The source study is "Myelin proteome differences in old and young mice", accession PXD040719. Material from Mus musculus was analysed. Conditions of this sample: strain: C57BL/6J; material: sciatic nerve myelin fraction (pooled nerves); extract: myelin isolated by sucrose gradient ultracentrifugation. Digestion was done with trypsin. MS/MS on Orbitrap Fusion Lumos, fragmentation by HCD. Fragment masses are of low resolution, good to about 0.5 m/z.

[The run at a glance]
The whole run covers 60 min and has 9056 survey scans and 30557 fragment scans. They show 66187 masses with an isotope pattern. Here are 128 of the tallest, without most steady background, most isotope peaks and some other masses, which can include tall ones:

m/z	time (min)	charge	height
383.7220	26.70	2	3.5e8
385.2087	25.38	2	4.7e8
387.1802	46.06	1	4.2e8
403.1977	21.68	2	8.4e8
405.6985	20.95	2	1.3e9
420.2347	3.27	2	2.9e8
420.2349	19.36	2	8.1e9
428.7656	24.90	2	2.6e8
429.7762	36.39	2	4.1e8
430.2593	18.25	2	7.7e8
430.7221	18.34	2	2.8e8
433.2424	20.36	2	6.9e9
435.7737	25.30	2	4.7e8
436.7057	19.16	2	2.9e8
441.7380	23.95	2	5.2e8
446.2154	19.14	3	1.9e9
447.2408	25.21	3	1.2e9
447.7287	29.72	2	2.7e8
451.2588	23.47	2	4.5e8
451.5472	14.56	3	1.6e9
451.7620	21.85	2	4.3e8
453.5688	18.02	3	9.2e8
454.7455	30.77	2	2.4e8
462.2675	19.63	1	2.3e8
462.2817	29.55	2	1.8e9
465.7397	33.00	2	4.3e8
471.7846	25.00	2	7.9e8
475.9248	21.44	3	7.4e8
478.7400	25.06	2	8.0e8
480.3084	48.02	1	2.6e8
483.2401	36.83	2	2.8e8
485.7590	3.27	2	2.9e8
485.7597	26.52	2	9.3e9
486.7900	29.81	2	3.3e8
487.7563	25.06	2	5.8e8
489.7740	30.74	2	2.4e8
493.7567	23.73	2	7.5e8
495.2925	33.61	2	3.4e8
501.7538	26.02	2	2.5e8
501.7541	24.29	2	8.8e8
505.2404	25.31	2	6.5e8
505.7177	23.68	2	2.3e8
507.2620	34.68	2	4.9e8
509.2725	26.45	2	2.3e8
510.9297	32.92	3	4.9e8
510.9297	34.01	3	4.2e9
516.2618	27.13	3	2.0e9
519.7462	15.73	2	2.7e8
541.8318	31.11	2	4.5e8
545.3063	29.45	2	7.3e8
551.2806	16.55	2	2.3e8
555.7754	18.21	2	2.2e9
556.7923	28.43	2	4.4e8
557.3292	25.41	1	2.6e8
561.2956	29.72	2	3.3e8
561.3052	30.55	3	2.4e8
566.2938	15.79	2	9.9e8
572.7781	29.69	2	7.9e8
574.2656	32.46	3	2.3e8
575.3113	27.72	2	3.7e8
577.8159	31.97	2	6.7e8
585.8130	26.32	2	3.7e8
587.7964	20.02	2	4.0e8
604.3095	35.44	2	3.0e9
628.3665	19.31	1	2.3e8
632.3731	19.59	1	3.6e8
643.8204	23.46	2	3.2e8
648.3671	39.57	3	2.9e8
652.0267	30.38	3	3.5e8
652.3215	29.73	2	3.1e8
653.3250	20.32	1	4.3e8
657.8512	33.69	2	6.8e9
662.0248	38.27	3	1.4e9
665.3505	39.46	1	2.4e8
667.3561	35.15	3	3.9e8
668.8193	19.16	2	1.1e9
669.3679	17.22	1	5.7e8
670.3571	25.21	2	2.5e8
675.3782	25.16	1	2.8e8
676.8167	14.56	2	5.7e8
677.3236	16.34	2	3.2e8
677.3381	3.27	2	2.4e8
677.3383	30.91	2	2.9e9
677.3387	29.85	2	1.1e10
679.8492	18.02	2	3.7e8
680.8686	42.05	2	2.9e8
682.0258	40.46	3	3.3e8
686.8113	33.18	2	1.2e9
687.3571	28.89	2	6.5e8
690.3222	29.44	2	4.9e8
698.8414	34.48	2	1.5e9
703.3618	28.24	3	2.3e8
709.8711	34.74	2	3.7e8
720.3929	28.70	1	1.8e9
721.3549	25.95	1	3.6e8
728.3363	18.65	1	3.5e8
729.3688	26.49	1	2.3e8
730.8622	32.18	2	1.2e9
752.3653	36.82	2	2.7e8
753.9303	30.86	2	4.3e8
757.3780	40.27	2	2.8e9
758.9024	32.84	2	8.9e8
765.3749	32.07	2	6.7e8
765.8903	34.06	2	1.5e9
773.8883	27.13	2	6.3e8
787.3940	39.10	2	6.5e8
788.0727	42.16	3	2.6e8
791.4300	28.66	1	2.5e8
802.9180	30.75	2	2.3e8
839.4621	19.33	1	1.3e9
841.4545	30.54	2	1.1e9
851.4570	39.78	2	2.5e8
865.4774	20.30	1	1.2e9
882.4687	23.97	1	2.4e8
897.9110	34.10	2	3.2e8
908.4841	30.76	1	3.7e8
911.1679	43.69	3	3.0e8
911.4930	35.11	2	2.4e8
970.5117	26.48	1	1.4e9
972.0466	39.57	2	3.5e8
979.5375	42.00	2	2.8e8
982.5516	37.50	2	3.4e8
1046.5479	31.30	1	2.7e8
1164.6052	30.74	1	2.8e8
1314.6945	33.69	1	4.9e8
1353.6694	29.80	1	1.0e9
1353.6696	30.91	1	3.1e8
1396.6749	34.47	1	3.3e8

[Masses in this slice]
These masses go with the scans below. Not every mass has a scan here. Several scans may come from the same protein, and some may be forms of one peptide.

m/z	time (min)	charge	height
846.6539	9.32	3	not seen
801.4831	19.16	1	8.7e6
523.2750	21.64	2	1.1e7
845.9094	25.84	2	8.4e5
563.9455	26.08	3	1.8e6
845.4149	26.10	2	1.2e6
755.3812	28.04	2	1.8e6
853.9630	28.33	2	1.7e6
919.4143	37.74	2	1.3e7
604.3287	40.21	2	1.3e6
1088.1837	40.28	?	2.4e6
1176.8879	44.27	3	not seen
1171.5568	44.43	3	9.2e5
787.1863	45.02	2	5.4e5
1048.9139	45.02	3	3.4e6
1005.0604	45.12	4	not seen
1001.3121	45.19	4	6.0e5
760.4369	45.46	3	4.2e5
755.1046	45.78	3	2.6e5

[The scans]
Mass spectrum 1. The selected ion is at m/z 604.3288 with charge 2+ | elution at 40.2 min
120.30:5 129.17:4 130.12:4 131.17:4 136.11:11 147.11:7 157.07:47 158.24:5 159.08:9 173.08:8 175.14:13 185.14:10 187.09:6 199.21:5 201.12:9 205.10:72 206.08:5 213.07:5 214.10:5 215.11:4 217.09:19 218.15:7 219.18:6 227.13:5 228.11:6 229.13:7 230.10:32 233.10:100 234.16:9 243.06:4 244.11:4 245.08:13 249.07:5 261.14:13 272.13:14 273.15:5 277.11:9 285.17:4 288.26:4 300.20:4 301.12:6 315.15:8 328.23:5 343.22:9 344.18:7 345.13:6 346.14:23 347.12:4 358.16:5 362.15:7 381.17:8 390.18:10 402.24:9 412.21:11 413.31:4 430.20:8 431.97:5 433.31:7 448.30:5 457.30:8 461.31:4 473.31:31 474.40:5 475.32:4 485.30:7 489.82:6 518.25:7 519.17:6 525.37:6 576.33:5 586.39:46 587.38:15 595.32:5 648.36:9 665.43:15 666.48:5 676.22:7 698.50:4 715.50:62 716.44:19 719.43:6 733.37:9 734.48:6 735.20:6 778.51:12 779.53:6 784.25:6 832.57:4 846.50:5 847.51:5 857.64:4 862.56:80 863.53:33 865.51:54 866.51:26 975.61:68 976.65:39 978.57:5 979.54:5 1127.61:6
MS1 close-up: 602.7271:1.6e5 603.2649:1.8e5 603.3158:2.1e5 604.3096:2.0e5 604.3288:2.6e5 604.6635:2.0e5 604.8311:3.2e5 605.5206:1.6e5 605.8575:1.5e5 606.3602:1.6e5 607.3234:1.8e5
Marked peaks:
175.14	y1 +R
288.26	y2 +L
402.24	y3 +N
473.31	y4 +A
586.39	y5 +I
715.50	y6 +E
862.56	y7 +F
975.61	y8 +L
233.10	b2 +TM
346.14	b3 +L
157.07	y1-H2O
698.50	y6-NH3
328.23	b3-H2O
205.10	a2
474.40	y4 iso1
587.38	y5 iso1
716.44	y6 iso1
863.53	y7 iso1
976.65	y8 iso1
Proposed peptide: TMLFEIANLR
Probability correct: 0.99

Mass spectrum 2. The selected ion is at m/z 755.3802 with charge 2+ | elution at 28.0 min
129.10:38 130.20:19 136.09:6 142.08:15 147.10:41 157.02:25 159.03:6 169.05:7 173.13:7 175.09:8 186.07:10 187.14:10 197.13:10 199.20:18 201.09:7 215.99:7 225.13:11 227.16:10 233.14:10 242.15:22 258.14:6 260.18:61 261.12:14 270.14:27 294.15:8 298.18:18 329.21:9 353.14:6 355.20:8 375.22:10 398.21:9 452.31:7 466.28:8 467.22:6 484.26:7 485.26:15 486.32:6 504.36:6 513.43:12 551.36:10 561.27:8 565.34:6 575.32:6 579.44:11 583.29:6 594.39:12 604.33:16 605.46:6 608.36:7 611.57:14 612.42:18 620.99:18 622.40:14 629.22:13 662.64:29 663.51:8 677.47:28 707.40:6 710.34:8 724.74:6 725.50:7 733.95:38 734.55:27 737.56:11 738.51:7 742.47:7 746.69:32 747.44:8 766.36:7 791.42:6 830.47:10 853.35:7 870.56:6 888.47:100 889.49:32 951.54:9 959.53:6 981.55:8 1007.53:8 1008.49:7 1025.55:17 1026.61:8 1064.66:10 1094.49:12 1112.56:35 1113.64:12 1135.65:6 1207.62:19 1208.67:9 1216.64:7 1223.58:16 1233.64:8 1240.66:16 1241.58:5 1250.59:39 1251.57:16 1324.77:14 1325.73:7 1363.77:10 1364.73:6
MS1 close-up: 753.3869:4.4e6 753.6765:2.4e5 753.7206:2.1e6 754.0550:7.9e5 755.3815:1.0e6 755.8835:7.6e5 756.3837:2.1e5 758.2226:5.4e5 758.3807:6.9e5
Marked peaks:
147.10	y1 +K
260.18	y2 +L
375.22	y3 +D
504.36	y4 +E
575.32	y5 +A
791.42	y7 +ES
888.47	y8 +P
1025.55	y9 +H
513.43	y9(2+)
1112.56	y10 +S
1240.66	y11 +Q
620.99	y11(2+)
677.47	y12(2+) +I
157.02	b1 +(carb)-L
270.14	b2 +I
398.21	b3 +Q
485.26	b4 +S
622.40	b5 +H
1135.65	b10
1250.59	b11 +D
1363.77	b12 +L
870.56	y8-H2O
1007.53	y9-H2O
1223.58	y11-NH3
604.33	b5-H2O
830.47	b7-H2O
1233.64	b11-NH3
129.10	a1
594.39	a5
242.15	a2 or y2-H2O
746.69	precursor-H2O(2+)
889.49	y8 iso1
1026.61	y9 iso1
1113.64	y10 iso1
1241.58	y11 iso1
1251.57	b11 iso1
1364.73	b12 iso1
Proposed peptide: (carb)-LIQSHPESAEDLK
Probability correct: 0.85
Other contenders: none of these (confidence 0.15)

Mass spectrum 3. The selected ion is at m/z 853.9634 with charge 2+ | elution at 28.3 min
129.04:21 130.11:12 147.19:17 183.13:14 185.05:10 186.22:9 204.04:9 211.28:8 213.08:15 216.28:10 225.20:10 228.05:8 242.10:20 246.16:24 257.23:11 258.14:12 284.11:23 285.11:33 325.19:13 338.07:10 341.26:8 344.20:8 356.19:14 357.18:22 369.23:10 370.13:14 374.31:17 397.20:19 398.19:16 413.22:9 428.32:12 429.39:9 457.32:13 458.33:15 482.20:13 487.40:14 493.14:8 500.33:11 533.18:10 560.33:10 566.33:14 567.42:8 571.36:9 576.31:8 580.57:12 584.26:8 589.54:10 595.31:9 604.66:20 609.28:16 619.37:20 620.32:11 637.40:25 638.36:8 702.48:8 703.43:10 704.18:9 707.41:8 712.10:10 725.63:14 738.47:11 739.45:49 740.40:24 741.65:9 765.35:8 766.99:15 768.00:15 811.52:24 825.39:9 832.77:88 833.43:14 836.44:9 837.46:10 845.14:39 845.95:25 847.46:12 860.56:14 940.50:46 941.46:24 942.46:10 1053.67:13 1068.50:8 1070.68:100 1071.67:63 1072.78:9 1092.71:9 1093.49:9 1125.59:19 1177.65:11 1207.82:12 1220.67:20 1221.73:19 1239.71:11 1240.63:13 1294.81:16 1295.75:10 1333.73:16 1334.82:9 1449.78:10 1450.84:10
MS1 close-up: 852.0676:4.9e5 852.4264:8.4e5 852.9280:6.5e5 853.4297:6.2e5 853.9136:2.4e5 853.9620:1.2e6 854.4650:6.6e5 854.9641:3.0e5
Marked peaks:
147.19	y1 +K
246.16	y2 +V
374.31	y3 +Q
487.40	y4 +I
702.48	y6 +SQ
860.56	y8 +SA
1070.68	y10 +PL
1207.82	y11 +H
1294.81	y12 +S
712.10	y13(2+) +Q
285.11	b2 +(carb)-LQ
413.22	b3 +Q
500.33	b4 +S
637.40	b5 +H
847.46	b7 +PL
1092.71	b10 +SAS
1220.67	b11 +Q
1333.73	b12 +I
1053.67	y10-NH3
482.20	b4-H2O
619.37	b5-H2O
257.23	a2
609.28	a5
845.14	precursor-H2O(2+)
638.36	b5 iso1
1071.67	y10 iso1
1221.73	b11 iso1
1295.75	y12 iso1
1334.82	b12 iso1
Proposed peptide: (carb)-LQQSHPLSASQIQVK
Probability correct: 0.75
Other contenders: none of these (confidence 0.25)

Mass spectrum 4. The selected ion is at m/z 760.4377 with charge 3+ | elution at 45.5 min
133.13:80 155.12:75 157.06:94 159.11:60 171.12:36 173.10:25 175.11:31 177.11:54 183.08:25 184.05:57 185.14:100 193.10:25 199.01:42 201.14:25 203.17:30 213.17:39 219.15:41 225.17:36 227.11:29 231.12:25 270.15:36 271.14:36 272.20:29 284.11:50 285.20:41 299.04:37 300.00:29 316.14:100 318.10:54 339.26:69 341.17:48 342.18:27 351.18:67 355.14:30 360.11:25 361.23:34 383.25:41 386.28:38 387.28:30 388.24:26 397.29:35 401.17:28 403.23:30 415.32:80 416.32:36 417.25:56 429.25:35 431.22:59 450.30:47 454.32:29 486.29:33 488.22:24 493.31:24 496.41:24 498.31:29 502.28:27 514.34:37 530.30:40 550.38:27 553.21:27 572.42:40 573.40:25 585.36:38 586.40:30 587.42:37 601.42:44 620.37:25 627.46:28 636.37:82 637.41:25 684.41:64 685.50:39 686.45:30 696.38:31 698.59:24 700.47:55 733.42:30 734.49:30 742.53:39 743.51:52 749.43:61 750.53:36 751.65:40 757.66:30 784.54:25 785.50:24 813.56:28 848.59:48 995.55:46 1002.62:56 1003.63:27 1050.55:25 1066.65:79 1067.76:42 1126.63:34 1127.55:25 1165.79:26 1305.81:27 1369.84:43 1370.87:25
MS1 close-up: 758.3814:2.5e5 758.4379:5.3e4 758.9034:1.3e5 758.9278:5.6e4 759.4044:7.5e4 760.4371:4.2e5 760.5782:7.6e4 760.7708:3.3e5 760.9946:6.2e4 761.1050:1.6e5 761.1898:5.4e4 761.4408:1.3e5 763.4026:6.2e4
Marked peaks:
351.18	y3 +GM(ox)K
450.30	y4 +V
636.37	y6 +SV
749.43	y7 +L
848.59	y8 +V
995.55	y9 +M(ox)
498.31	y9(2+)
1066.65	y10 +A
1165.79	y11 +V
1369.84	y13 +GF
185.14	b2 +AL
316.14	b3 +M
415.32	b4 +V
514.34	b5 +V
585.36	b6 +A
684.41	b7 +V
397.29	b4-H2O
496.41	b5-H2O
813.56	b16-H2O(2+)
157.06	a2
637.41	y6 iso1
750.53	y7 iso1
1067.76	y10 iso1
1370.87	y13 iso1
Proposed peptide: ALMVVAVLLGFVAM(ox)VLSVVGM(ox)K
Probability correct: 0.99

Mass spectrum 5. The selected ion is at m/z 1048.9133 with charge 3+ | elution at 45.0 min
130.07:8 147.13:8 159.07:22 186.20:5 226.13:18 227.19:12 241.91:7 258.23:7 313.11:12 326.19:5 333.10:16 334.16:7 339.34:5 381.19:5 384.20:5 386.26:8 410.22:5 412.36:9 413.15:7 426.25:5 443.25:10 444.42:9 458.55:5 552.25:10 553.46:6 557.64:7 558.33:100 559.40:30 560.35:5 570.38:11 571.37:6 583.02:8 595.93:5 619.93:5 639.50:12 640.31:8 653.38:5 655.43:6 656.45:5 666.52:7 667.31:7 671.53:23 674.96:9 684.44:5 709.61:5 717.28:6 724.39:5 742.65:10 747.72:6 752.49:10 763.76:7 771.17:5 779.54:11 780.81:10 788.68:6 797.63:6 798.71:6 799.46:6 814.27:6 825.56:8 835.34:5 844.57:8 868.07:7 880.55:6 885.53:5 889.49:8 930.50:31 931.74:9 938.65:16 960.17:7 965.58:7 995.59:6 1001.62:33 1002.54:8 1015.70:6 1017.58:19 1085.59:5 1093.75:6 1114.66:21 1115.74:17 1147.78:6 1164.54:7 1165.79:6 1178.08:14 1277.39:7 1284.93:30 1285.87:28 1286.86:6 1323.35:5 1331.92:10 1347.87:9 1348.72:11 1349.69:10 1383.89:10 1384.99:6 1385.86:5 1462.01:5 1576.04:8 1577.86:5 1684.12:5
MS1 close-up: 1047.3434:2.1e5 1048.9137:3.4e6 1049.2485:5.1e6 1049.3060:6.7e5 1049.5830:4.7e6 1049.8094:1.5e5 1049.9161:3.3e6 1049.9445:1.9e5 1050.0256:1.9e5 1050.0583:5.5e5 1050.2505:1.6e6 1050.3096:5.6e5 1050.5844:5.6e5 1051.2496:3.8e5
Marked peaks:
147.13	y1 +K
333.10	y2 +W
558.33	y4 +PQ
671.53	y5 +L
742.65	y6 +A
930.50	y8 +ST
1001.62	y9 +A
1114.66	y10 +I
1383.89	y13 +VGI
186.20	b2 +AN
443.25	b5 +SGL
684.44	b7 +QL
797.63	b8 +L
1017.58	b10 +GY
1164.54	b11 +F
639.50	b12(2+) +L
1348.72	b13 +A
674.96	b13(2+)
653.38	y5-H2O
825.56	y7-H2O
313.11	b4-NH3
426.25	b5-NH3
779.54	b16-H2O(2+) or b8-H2O
159.07	immonium W
559.40	y4 iso1
1002.54	y9 iso1
1115.74	y10 iso1
1349.69	b13 iso1
1384.99	y13 iso1
Proposed peptide: ANSGLQLLGYFLALGGWVGIIASTALPQWK
Probability correct: 0.99

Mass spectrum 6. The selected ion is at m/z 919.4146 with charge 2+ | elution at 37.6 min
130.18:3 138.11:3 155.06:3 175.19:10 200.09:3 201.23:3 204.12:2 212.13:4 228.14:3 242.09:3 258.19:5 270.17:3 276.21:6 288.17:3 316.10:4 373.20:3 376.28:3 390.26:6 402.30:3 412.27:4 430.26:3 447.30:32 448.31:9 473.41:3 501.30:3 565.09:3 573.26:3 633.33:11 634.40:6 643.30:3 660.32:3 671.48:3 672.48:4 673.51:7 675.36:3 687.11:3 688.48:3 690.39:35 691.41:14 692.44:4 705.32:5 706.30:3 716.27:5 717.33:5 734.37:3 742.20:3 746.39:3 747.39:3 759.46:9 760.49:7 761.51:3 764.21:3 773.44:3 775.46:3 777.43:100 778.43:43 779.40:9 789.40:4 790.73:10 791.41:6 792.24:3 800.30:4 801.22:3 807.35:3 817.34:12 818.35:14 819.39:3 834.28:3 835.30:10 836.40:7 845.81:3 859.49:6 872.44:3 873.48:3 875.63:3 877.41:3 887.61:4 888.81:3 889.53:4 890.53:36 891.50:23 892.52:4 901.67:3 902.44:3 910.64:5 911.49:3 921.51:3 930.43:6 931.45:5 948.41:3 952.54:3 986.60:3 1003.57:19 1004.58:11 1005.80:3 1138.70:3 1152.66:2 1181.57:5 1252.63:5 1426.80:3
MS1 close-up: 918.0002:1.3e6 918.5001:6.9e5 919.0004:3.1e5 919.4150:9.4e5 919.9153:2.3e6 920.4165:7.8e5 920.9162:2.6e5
Marked peaks: no assignments
Proposed peptide: no peptide assigned

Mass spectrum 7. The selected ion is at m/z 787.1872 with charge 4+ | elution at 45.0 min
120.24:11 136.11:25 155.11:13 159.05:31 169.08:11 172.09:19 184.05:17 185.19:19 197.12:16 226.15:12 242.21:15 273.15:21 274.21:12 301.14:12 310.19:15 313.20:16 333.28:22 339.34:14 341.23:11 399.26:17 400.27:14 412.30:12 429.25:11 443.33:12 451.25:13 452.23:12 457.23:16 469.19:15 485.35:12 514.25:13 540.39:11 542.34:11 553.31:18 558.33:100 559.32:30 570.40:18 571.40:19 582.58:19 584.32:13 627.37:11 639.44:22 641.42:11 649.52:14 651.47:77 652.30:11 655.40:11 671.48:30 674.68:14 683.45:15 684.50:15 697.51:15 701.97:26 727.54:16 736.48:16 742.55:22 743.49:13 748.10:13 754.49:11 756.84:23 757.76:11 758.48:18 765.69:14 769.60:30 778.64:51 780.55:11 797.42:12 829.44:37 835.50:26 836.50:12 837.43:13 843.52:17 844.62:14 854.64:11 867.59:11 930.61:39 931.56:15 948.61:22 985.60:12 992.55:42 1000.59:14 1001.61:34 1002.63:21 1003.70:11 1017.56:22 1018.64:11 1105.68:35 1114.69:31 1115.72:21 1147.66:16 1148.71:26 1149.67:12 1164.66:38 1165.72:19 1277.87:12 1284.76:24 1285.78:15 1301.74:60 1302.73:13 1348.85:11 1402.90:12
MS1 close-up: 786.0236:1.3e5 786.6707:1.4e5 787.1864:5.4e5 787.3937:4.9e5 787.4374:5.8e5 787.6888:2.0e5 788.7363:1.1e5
Marked peaks:
333.28	y2 +WK
558.33	y4 +PQ
671.48	y5 +L
742.55	y6 +A
843.52	y7 +T
930.61	y8 +S
1001.61	y9 +A
1114.69	y10 +I
1284.76	y12 +GI
273.15	b3 +ANS
571.40	b6 +GLQ
797.42	b8 +LL
1017.56	b10 +GY
1164.66	b11 +F
1348.85	b13 +LA
540.39	y4-H2O
169.08	b2-NH3
313.20	b4-NH3
553.31	b6-H2O
1000.59	b10-NH3
1147.66	b11-NH3
443.33	b5 or y3-H2O
120.24	immonium F
136.11	immonium Y
159.05	immonium W
559.32	y4 iso1
743.49	y6 iso1
931.56	y8 iso1
1002.63	y9 iso1
1018.64	b10 iso1
1115.72	y10 iso1
1165.72	b11 iso1
1285.78	y12 iso1
Proposed peptide: ANSGLQLLGYFLALGGWVGIIASTALPQWK with an M+1 precursor
Probability correct: 0.99

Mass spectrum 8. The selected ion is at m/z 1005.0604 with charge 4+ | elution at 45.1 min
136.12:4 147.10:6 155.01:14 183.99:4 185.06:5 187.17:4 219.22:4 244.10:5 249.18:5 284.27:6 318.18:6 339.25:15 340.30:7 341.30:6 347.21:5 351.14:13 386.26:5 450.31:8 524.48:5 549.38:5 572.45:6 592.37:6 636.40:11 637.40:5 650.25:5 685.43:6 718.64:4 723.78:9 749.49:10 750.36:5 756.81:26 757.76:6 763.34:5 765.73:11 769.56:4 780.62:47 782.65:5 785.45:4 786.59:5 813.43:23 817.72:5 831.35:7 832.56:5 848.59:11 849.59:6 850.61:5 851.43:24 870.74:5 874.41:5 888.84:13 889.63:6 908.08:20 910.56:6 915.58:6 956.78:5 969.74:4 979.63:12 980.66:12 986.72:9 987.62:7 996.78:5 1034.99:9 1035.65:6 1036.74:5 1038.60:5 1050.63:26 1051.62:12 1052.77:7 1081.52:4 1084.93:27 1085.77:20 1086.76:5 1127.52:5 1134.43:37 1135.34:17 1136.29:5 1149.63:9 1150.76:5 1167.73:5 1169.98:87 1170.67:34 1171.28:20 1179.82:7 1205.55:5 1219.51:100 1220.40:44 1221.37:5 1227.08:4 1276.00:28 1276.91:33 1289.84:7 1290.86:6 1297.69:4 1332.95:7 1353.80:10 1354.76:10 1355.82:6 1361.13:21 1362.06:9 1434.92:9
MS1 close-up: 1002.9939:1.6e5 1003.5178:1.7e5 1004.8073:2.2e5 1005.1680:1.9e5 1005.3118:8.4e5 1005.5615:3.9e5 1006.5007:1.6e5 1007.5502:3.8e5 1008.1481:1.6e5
Marked peaks:
147.10	y1 +K
351.14	y3 +GM(ox)
450.31	y4 +V
549.38	y5 +V
636.40	y6 +S
749.49	y7 +L
848.59	y8 +V
979.63	y9 +M
1050.63	y10 +A
1149.63	y11 +V
1353.80	y13 +GF
592.37	b5
1034.99	b19(2+)
1084.93	b20(2+) +V
723.78	b20(3+)
1134.43	b21(2+) +V
756.81	b21(3+)
1169.98	b22(2+) +A
1219.51	b23(2+) +V
813.43	b23(3+)
1276.00	b24(2+) +L
888.84	b25(3+) +L
1361.13	b26(2+) +G
249.18	a2
1170.67	a11
136.12	immonium Y
637.40	y6 iso1
750.36	y7 iso1
849.59	y8 iso1
1051.62	y10 iso1
1150.76	y11 iso1
1354.76	y13 iso1
Proposed peptide: LYDSLLALDGHIQSARALMVVAVLLGFVAMVLSVVGM(ox)K with an M+1 precursor
Probability correct: 0.95
Other contenders: LYDSLLALDGHIQ(deam)SARALMVVAVLLGFVAMVLSVVGM(ox)K (confidence 0.05)
Either deamidation, or the instrument picked a heavier isotope.

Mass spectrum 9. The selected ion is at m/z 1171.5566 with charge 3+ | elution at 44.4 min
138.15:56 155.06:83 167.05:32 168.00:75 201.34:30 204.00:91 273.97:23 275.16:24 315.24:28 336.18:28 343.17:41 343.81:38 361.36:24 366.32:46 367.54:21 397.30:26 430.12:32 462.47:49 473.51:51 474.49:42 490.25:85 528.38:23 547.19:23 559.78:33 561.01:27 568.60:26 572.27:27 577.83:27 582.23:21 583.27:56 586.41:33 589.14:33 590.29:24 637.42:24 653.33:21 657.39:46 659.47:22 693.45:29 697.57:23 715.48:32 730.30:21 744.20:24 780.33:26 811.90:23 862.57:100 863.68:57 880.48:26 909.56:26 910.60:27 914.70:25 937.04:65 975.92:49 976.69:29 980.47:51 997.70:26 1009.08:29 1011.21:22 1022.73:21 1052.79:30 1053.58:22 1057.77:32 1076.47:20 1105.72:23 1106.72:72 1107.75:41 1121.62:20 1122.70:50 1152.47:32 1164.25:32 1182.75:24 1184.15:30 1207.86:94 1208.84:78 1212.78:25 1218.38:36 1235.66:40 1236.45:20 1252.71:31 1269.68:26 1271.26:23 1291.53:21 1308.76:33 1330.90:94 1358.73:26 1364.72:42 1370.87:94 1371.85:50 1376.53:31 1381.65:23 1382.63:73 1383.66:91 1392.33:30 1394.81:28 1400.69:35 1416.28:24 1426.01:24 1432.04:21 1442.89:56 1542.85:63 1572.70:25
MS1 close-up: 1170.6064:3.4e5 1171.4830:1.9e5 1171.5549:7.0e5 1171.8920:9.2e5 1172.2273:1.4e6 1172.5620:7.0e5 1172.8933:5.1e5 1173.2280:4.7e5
Compared with scan 1, the neutral mass is about 2305.00 Da heavier. The peaks in common include scan 1's y4, y5, y6, y7 and y8.
Marked peaks:
473.51	y4
586.41	y5 +I
715.48	y6 +E
862.57	y7 +F
975.92	y8 +L
1106.72	y9 +M
1207.86	y10 +T
1370.87	y11 +Y
1542.85	y13 +TA
572.27	b5
659.47	b6 +S
1022.73	b9 +FSE
1235.66	b12 +AAA
1382.63	b13 +F
1269.68	b23(2+)
697.57	y6-H2O
1364.72	b13-H2O
863.68	y7 iso1
1107.75	y9 iso1
1208.84	y10 iso1
1371.85	y11 iso1
Proposed peptide: IPDDMSFSEAAAFPMNFVTAYTMLFEIANLR
Probability correct: 0.99

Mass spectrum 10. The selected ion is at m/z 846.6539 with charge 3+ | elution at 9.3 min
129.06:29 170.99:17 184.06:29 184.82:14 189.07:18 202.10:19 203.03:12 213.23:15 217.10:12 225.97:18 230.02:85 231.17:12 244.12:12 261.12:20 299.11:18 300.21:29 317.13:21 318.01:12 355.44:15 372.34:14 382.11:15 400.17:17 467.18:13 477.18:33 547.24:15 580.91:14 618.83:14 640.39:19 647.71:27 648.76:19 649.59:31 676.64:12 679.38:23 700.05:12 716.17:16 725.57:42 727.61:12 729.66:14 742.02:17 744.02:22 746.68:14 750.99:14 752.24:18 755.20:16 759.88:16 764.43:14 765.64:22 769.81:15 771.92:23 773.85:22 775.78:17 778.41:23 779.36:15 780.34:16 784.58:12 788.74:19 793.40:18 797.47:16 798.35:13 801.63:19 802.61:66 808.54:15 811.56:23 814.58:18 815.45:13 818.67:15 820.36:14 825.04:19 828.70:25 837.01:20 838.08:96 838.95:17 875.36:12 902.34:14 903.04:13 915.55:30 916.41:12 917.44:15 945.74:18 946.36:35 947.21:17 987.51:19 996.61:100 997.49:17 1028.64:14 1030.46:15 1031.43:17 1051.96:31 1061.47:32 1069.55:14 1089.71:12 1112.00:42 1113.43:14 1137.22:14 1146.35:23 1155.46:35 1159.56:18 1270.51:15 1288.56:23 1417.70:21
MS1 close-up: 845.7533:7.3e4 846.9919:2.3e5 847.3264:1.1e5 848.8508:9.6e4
Marked peaks:
261.12	y2 +NK
477.18	y4 +SE
649.59	y6 +GD
778.41	y7 +E
915.55	y8 +H
1030.46	y9 +D
1159.56	y10 +E
1288.56	y11 +E
1417.70	y12 +E
773.85	y13(2+) +E
802.61	y14(2+) +G
838.08	y15(2+) +A
902.34	y16(2+) +E
996.61	y18(2+) +TS
230.02	b2 +ND
317.13	b3 +S
547.24	b5 +TE
1031.43	b19(2+)
1051.96	y19-H2O(2+)
299.11	b3-H2O
400.17	b4-H2O
917.44	b9-H2O
202.10	a2
945.74	b17(2+) or y17(2+)
916.41	y8 iso1
Proposed peptide: NDSTETSEAGEEEEDHEGDSENK
Probability correct: 0.99

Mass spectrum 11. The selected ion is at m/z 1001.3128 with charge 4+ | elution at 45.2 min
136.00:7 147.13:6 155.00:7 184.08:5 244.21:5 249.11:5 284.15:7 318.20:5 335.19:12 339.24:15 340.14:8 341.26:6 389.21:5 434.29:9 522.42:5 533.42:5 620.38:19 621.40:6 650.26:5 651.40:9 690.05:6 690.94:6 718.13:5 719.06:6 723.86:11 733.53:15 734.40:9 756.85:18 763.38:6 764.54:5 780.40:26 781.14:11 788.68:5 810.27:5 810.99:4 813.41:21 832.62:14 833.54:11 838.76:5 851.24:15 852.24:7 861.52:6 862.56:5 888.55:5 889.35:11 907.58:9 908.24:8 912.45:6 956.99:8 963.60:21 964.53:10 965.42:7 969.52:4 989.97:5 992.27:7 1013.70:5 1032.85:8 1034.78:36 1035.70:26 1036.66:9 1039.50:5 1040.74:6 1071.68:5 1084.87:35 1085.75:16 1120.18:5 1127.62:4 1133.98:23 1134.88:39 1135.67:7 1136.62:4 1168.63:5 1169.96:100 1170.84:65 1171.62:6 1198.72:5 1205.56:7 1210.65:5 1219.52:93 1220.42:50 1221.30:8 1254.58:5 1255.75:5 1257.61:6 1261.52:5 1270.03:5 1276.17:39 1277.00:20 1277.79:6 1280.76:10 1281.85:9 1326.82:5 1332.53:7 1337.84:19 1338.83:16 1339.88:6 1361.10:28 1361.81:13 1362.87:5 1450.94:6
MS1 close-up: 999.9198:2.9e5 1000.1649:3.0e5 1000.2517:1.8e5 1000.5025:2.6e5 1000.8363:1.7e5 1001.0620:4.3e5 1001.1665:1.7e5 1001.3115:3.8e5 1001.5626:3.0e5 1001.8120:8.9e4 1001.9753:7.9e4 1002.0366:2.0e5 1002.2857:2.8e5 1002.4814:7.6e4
Marked peaks:
147.13	y1 +K
335.19	y3 +GM
434.29	y4 +V
533.42	y5 +V
620.38	y6 +S
733.53	y7 +L
832.62	y8 +V
963.60	y9 +M
1034.78	y10 +A
1280.76	y12 +FV
1337.84	y13 +G
1450.94	y14 +L
1198.72	b11
1084.87	b20(2+)
723.86	b20(3+)
756.85	b21(3+) +V
1169.96	b22(2+) +A
780.40	b22(3+)
1219.52	b23(2+) +V
813.41	b23(3+)
1276.17	b24(2+) +L
851.24	b24(3+)
1332.53	b25(2+) +L
1361.10	b26(2+) +G
907.58	b26(3+)
956.99	b27(3+) +F
318.20	y3-NH3
621.40	y6 iso1
734.40	y7 iso1
964.53	y9 iso1
1035.70	y10 iso1
1281.85	y12 iso1
1338.83	y13 iso1
Proposed peptide: LYDSLLALDGHIQSARALMVVAVLLGFVAMVLSVVGMK with an M+2 precursor
Probability correct: 0.75
Other contenders: LYDSLLALDGHIQ(deam)SARALMVVAVLLGFVAMVLSVVGMK with an M+1 precursor (confidence 0.25)
Either deamidation, or the instrument picked a heavier isotope.

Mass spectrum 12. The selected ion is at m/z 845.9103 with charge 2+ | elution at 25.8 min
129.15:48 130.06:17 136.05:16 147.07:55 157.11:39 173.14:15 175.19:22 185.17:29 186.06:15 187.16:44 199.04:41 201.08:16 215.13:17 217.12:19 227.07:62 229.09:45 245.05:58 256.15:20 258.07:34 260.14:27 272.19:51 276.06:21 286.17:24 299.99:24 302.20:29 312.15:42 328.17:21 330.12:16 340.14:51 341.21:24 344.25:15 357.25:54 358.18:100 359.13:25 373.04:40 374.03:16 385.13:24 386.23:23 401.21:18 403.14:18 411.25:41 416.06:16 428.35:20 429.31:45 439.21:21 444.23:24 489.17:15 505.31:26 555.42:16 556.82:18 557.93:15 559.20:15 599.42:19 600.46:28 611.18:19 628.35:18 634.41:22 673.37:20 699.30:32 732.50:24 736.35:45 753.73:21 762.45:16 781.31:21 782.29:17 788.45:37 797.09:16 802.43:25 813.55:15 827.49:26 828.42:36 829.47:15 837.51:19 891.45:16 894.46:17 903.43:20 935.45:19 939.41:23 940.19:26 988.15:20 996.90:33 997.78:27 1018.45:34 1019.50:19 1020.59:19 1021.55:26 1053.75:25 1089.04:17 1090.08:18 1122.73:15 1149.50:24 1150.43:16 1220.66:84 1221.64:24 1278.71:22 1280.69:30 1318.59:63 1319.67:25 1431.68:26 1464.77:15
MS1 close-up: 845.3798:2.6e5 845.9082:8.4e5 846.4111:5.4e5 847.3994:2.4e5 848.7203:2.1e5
Marked peaks:
147.07	y1 +K
260.14	y2 +I
673.37	y6
788.45	y7 +N(deam)
272.19	b2 +DR
699.30	b6
802.43	b7 +C
903.43	b8 +T
1018.45	b9 +N(deam)
1318.59	b12 +GQD
1431.68	b13 +L
129.15	y1-H2O
1019.50	b9 iso1
1319.67	b12 iso1
Proposed peptide: DRVNDVCTN(deam)GQDLIK
Probability correct: 0.98

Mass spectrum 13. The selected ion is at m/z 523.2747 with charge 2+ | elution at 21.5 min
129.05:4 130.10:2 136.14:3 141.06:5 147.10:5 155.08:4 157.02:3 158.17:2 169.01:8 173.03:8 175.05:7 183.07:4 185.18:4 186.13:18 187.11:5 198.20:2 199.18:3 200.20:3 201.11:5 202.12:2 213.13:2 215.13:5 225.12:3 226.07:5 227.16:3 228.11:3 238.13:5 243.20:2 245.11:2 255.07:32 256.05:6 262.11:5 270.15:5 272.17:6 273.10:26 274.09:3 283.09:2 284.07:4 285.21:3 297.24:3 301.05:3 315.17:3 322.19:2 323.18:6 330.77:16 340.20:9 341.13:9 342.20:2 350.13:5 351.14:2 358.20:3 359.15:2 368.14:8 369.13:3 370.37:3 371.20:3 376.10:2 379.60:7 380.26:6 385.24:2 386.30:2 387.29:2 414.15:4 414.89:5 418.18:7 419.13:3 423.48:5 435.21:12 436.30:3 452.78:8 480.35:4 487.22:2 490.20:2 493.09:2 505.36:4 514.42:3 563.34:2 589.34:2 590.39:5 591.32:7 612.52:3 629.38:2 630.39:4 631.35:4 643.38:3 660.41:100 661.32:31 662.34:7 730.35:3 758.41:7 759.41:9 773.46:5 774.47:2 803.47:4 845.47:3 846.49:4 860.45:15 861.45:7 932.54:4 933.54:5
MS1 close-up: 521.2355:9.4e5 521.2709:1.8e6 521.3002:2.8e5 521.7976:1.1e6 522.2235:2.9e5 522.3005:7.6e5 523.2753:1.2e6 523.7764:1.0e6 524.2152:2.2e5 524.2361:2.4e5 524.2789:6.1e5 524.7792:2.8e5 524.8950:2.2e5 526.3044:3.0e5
Marked peaks:
175.05	y1 +R
435.21	y3 +PY
563.34	y4 +Q
660.41	y5 +P
330.77	y5(2+)
773.46	y6 +I
860.45	y7 +S
186.13	b2 +AN
273.10	b3 +S
418.18	y3-NH3
169.01	b2-NH3
255.07	b3-H2O
368.14	b4-H2O
245.11	a3
136.14	immonium Y
436.30	y3 iso1
661.32	y5 iso1
774.47	y6 iso1
861.45	y7 iso1
Proposed peptide: ANSIPQPYR
Probability correct: 0.99

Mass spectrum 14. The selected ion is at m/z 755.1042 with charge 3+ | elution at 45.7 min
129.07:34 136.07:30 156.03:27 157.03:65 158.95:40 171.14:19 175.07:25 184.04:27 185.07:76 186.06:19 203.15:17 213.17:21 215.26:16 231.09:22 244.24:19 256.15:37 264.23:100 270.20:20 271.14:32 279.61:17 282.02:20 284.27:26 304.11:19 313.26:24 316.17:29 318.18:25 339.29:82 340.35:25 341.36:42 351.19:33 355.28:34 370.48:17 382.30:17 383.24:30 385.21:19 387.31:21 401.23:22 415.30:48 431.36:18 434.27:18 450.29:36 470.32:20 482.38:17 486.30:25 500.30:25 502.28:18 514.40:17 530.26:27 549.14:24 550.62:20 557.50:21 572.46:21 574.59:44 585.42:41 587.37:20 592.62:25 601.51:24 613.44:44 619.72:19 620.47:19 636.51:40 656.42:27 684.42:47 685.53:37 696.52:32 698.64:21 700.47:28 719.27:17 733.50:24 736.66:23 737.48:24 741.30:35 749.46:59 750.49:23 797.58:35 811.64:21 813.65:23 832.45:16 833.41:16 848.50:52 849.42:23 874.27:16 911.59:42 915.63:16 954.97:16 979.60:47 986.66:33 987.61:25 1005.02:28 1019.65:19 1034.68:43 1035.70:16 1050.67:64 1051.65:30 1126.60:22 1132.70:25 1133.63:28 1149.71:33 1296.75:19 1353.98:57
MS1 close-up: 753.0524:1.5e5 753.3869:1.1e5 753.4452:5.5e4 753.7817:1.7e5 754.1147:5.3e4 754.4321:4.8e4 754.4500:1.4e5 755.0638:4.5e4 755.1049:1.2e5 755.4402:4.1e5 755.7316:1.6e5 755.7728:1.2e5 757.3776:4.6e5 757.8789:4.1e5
Against scan 4, the neutral mass is about 16.00 Da lighter. The peaks in common include scan 4's b5, b6, b7, y3, y4, y6, y7 and y8. Moved by the same mass: that scan's y9 to 979.60, y10 to 1050.67, y11 to 1149.71.
Marked peaks:
351.19	y3 +GM(ox)K
450.29	y4 +V
636.51	y6 +SV
749.46	y7 +L
848.50	y8 +V
979.60	y9 +M
1050.67	y10 +A
1149.71	y11 +V
1296.75	y12 +F
185.07	b2 +AL
316.17	b3 +M
415.30	b4 +V
514.40	b5 +V
585.42	b6 +A
684.42	b7 +V
797.58	b8 +L
129.07	y1-H2O
1132.70	y11-NH3
387.31	a4
750.49	y7 iso1
849.42	y8 iso1
1051.65	y10 iso1
Proposed peptide: ALMVVAVLLGFVAMVLSVVGM(ox)K
Probability correct: 0.99

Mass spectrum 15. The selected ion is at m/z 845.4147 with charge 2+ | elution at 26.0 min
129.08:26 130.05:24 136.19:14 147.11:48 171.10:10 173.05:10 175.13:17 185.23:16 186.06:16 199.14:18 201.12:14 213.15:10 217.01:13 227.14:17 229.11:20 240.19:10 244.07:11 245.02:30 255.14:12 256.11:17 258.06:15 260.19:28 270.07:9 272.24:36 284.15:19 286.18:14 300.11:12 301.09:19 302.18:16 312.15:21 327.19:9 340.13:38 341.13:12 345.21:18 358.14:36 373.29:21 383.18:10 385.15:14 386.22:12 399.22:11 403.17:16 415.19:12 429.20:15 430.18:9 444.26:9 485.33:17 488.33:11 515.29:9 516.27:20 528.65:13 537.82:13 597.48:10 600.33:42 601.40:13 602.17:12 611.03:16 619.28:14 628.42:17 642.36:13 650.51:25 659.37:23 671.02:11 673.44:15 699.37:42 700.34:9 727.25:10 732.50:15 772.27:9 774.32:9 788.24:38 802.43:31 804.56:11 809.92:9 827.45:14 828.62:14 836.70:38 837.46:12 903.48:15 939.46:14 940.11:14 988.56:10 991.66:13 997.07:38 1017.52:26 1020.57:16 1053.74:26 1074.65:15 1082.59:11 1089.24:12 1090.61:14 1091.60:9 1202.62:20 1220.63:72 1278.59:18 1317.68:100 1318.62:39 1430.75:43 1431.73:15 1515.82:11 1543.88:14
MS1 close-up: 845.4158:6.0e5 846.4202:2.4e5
Relative to scan 12, the neutral mass is about 0.99 Da lighter. The peaks in common include that scan's b2, b6, b7, b8, y1, y2 and y6.
Marked peaks:
147.11	y1 +K
260.19	y2 +I
373.29	y3 +L
488.33	y4 +D
673.44	y6 +GQ
991.66	y9 +CTN
1090.61	y10 +V
788.24	y14(2+)
272.24	b2 +DR
485.33	b4 +VN
600.33	b5 +D
699.37	b6 +V
802.43	b7 +C
903.48	b8 +T
1017.52	b9 +N
1074.65	b10 +G
1202.62	b11 +Q
1317.68	b12 +D
1430.75	b13 +L
1543.88	b14 +I
255.14	b2-NH3
1515.82	a14
836.70	precursor-H2O(2+)
601.40	b5 iso1
700.34	b6 iso1
1091.60	y10 iso1
1318.62	b12 iso1
1431.73	b13 iso1
Proposed peptide: DRVNDVCTNGQDLIK
Probability correct: 0.99

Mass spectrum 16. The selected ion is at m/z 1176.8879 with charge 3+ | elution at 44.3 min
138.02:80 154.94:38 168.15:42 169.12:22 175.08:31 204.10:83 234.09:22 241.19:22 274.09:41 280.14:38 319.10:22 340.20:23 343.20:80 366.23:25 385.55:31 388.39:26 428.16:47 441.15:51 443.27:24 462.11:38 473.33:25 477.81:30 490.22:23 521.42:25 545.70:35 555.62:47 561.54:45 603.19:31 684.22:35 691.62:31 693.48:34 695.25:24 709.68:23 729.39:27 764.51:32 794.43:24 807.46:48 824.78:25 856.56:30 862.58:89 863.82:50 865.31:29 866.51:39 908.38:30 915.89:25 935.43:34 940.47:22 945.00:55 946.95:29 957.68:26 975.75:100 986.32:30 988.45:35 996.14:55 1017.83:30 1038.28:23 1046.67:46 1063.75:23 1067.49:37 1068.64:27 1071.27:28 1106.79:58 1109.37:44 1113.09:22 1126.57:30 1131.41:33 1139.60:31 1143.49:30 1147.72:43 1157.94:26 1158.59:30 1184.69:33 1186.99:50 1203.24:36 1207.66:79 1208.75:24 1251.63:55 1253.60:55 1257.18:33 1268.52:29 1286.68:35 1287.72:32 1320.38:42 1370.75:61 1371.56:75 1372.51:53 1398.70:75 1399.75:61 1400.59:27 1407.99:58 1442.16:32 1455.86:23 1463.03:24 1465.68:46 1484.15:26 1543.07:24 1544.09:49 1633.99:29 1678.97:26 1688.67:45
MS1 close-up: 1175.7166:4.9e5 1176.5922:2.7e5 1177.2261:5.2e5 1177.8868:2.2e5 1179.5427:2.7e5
Against scan 9, this peptide measures about 15.99 Da heavier. Recurring here: scan 9's y4, y7, y8, y9, y10, y11 and y13. Shifted by that mass: scan 9's b9 to 1038.28, b12 to 1251.63, b13 to 1398.70.
Marked peaks:
175.08	y1 +R
473.33	y4 +ANL
862.58	y7 +FEI
975.75	y8 +L
1106.79	y9 +M
1207.66	y10 +T
1370.75	y11 +Y
1543.07	y13 +TA
1017.83	y17(2+)
1139.60	y19(2+) +FP
441.15	b4
1038.28	b9
1109.37	b10 +A
1251.63	b12 +AA
1398.70	b13 +F
1407.99	b25(2+)
957.68	y8-H2O
1071.27	b20-H2O(2+)
1203.24	b22-H2O(2+)
794.43	a7
1208.75	y10 iso1
1399.75	b13 iso1
Proposed peptide: IPDDM(ox)SFSEAAAFPMNFVTAYTMLFEIANLR
Probability correct: 0.98

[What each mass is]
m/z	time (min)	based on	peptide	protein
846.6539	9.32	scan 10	NDSTETSEAGEEEEDHEGDSENK	Vat1l
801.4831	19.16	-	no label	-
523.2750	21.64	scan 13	ANSIPQPYR	Cldn19
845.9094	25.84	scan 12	DRVNDVCTN(deam)GQDLIK	Sptan1
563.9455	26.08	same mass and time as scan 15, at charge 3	DRVNDVCTNGQDLIK	Sptan1
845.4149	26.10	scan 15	DRVNDVCTNGQDLIK	Sptan1
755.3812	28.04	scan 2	(carb)-LIQSHPESAEDLK	Sptan1
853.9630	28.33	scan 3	(carb)-LQQSHPLSASQIQVK (uncertain)	Sptan1, if the peptide is right
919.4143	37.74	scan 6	no label	-
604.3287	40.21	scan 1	TMLFEIANLR	Vat1l
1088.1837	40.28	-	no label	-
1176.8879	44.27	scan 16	IPDDM(ox)SFSEAAAFPMNFVTAYTMLFEIANLR	Vat1l
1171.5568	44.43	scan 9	IPDDMSFSEAAAFPMNFVTAYTMLFEIANLR	Vat1l
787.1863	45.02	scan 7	ANSGLQLLGYFLALGGWVGIIASTALPQWK with an M+1 precursor	Cldn19
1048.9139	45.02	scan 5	ANSGLQLLGYFLALGGWVGIIASTALPQWK	Cldn19
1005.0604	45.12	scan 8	LYDSLLALDGHIQSARALMVVAVLLGFVAMVLSVVGM(ox)K with an M+1 precursor	Cldn19
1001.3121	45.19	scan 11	LYDSLLALDGHIQSARALMVVAVLLGFVAMVLSVVGMK with an M+2 precursor (uncertain)	Cldn19
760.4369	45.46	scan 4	ALMVVAVLLGFVAM(ox)VLSVVGM(ox)K	Cldn19
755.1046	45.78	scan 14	ALMVVAVLLGFVAMVLSVVGM(ox)K	Cldn19

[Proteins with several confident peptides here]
- Scans 1, 9, 10 and 16: 3 peptides of Synaptic vesicle membrane protein VAT-1 homolog-like (Vat1l, Q80TB8). These scans cover residues 147-177 and 388-410 of its 417 residues.
- Scans 2, 12 and 15: 2 peptides of Spectrin alpha chain, non-erythrocytic 1 (Sptan1, P16546). These scans cover residues 1299-1311 and 1924-1938 of its 2472 residues. Scan 3 may belong here too.
- Scans 4, 5, 7, 8, 11, 13 and 14: 4 peptides of Claudin-19 (Cldn19, Q9ET38). These scans cover residues 2-31, 66-103 and 192-200 of its 224 residues.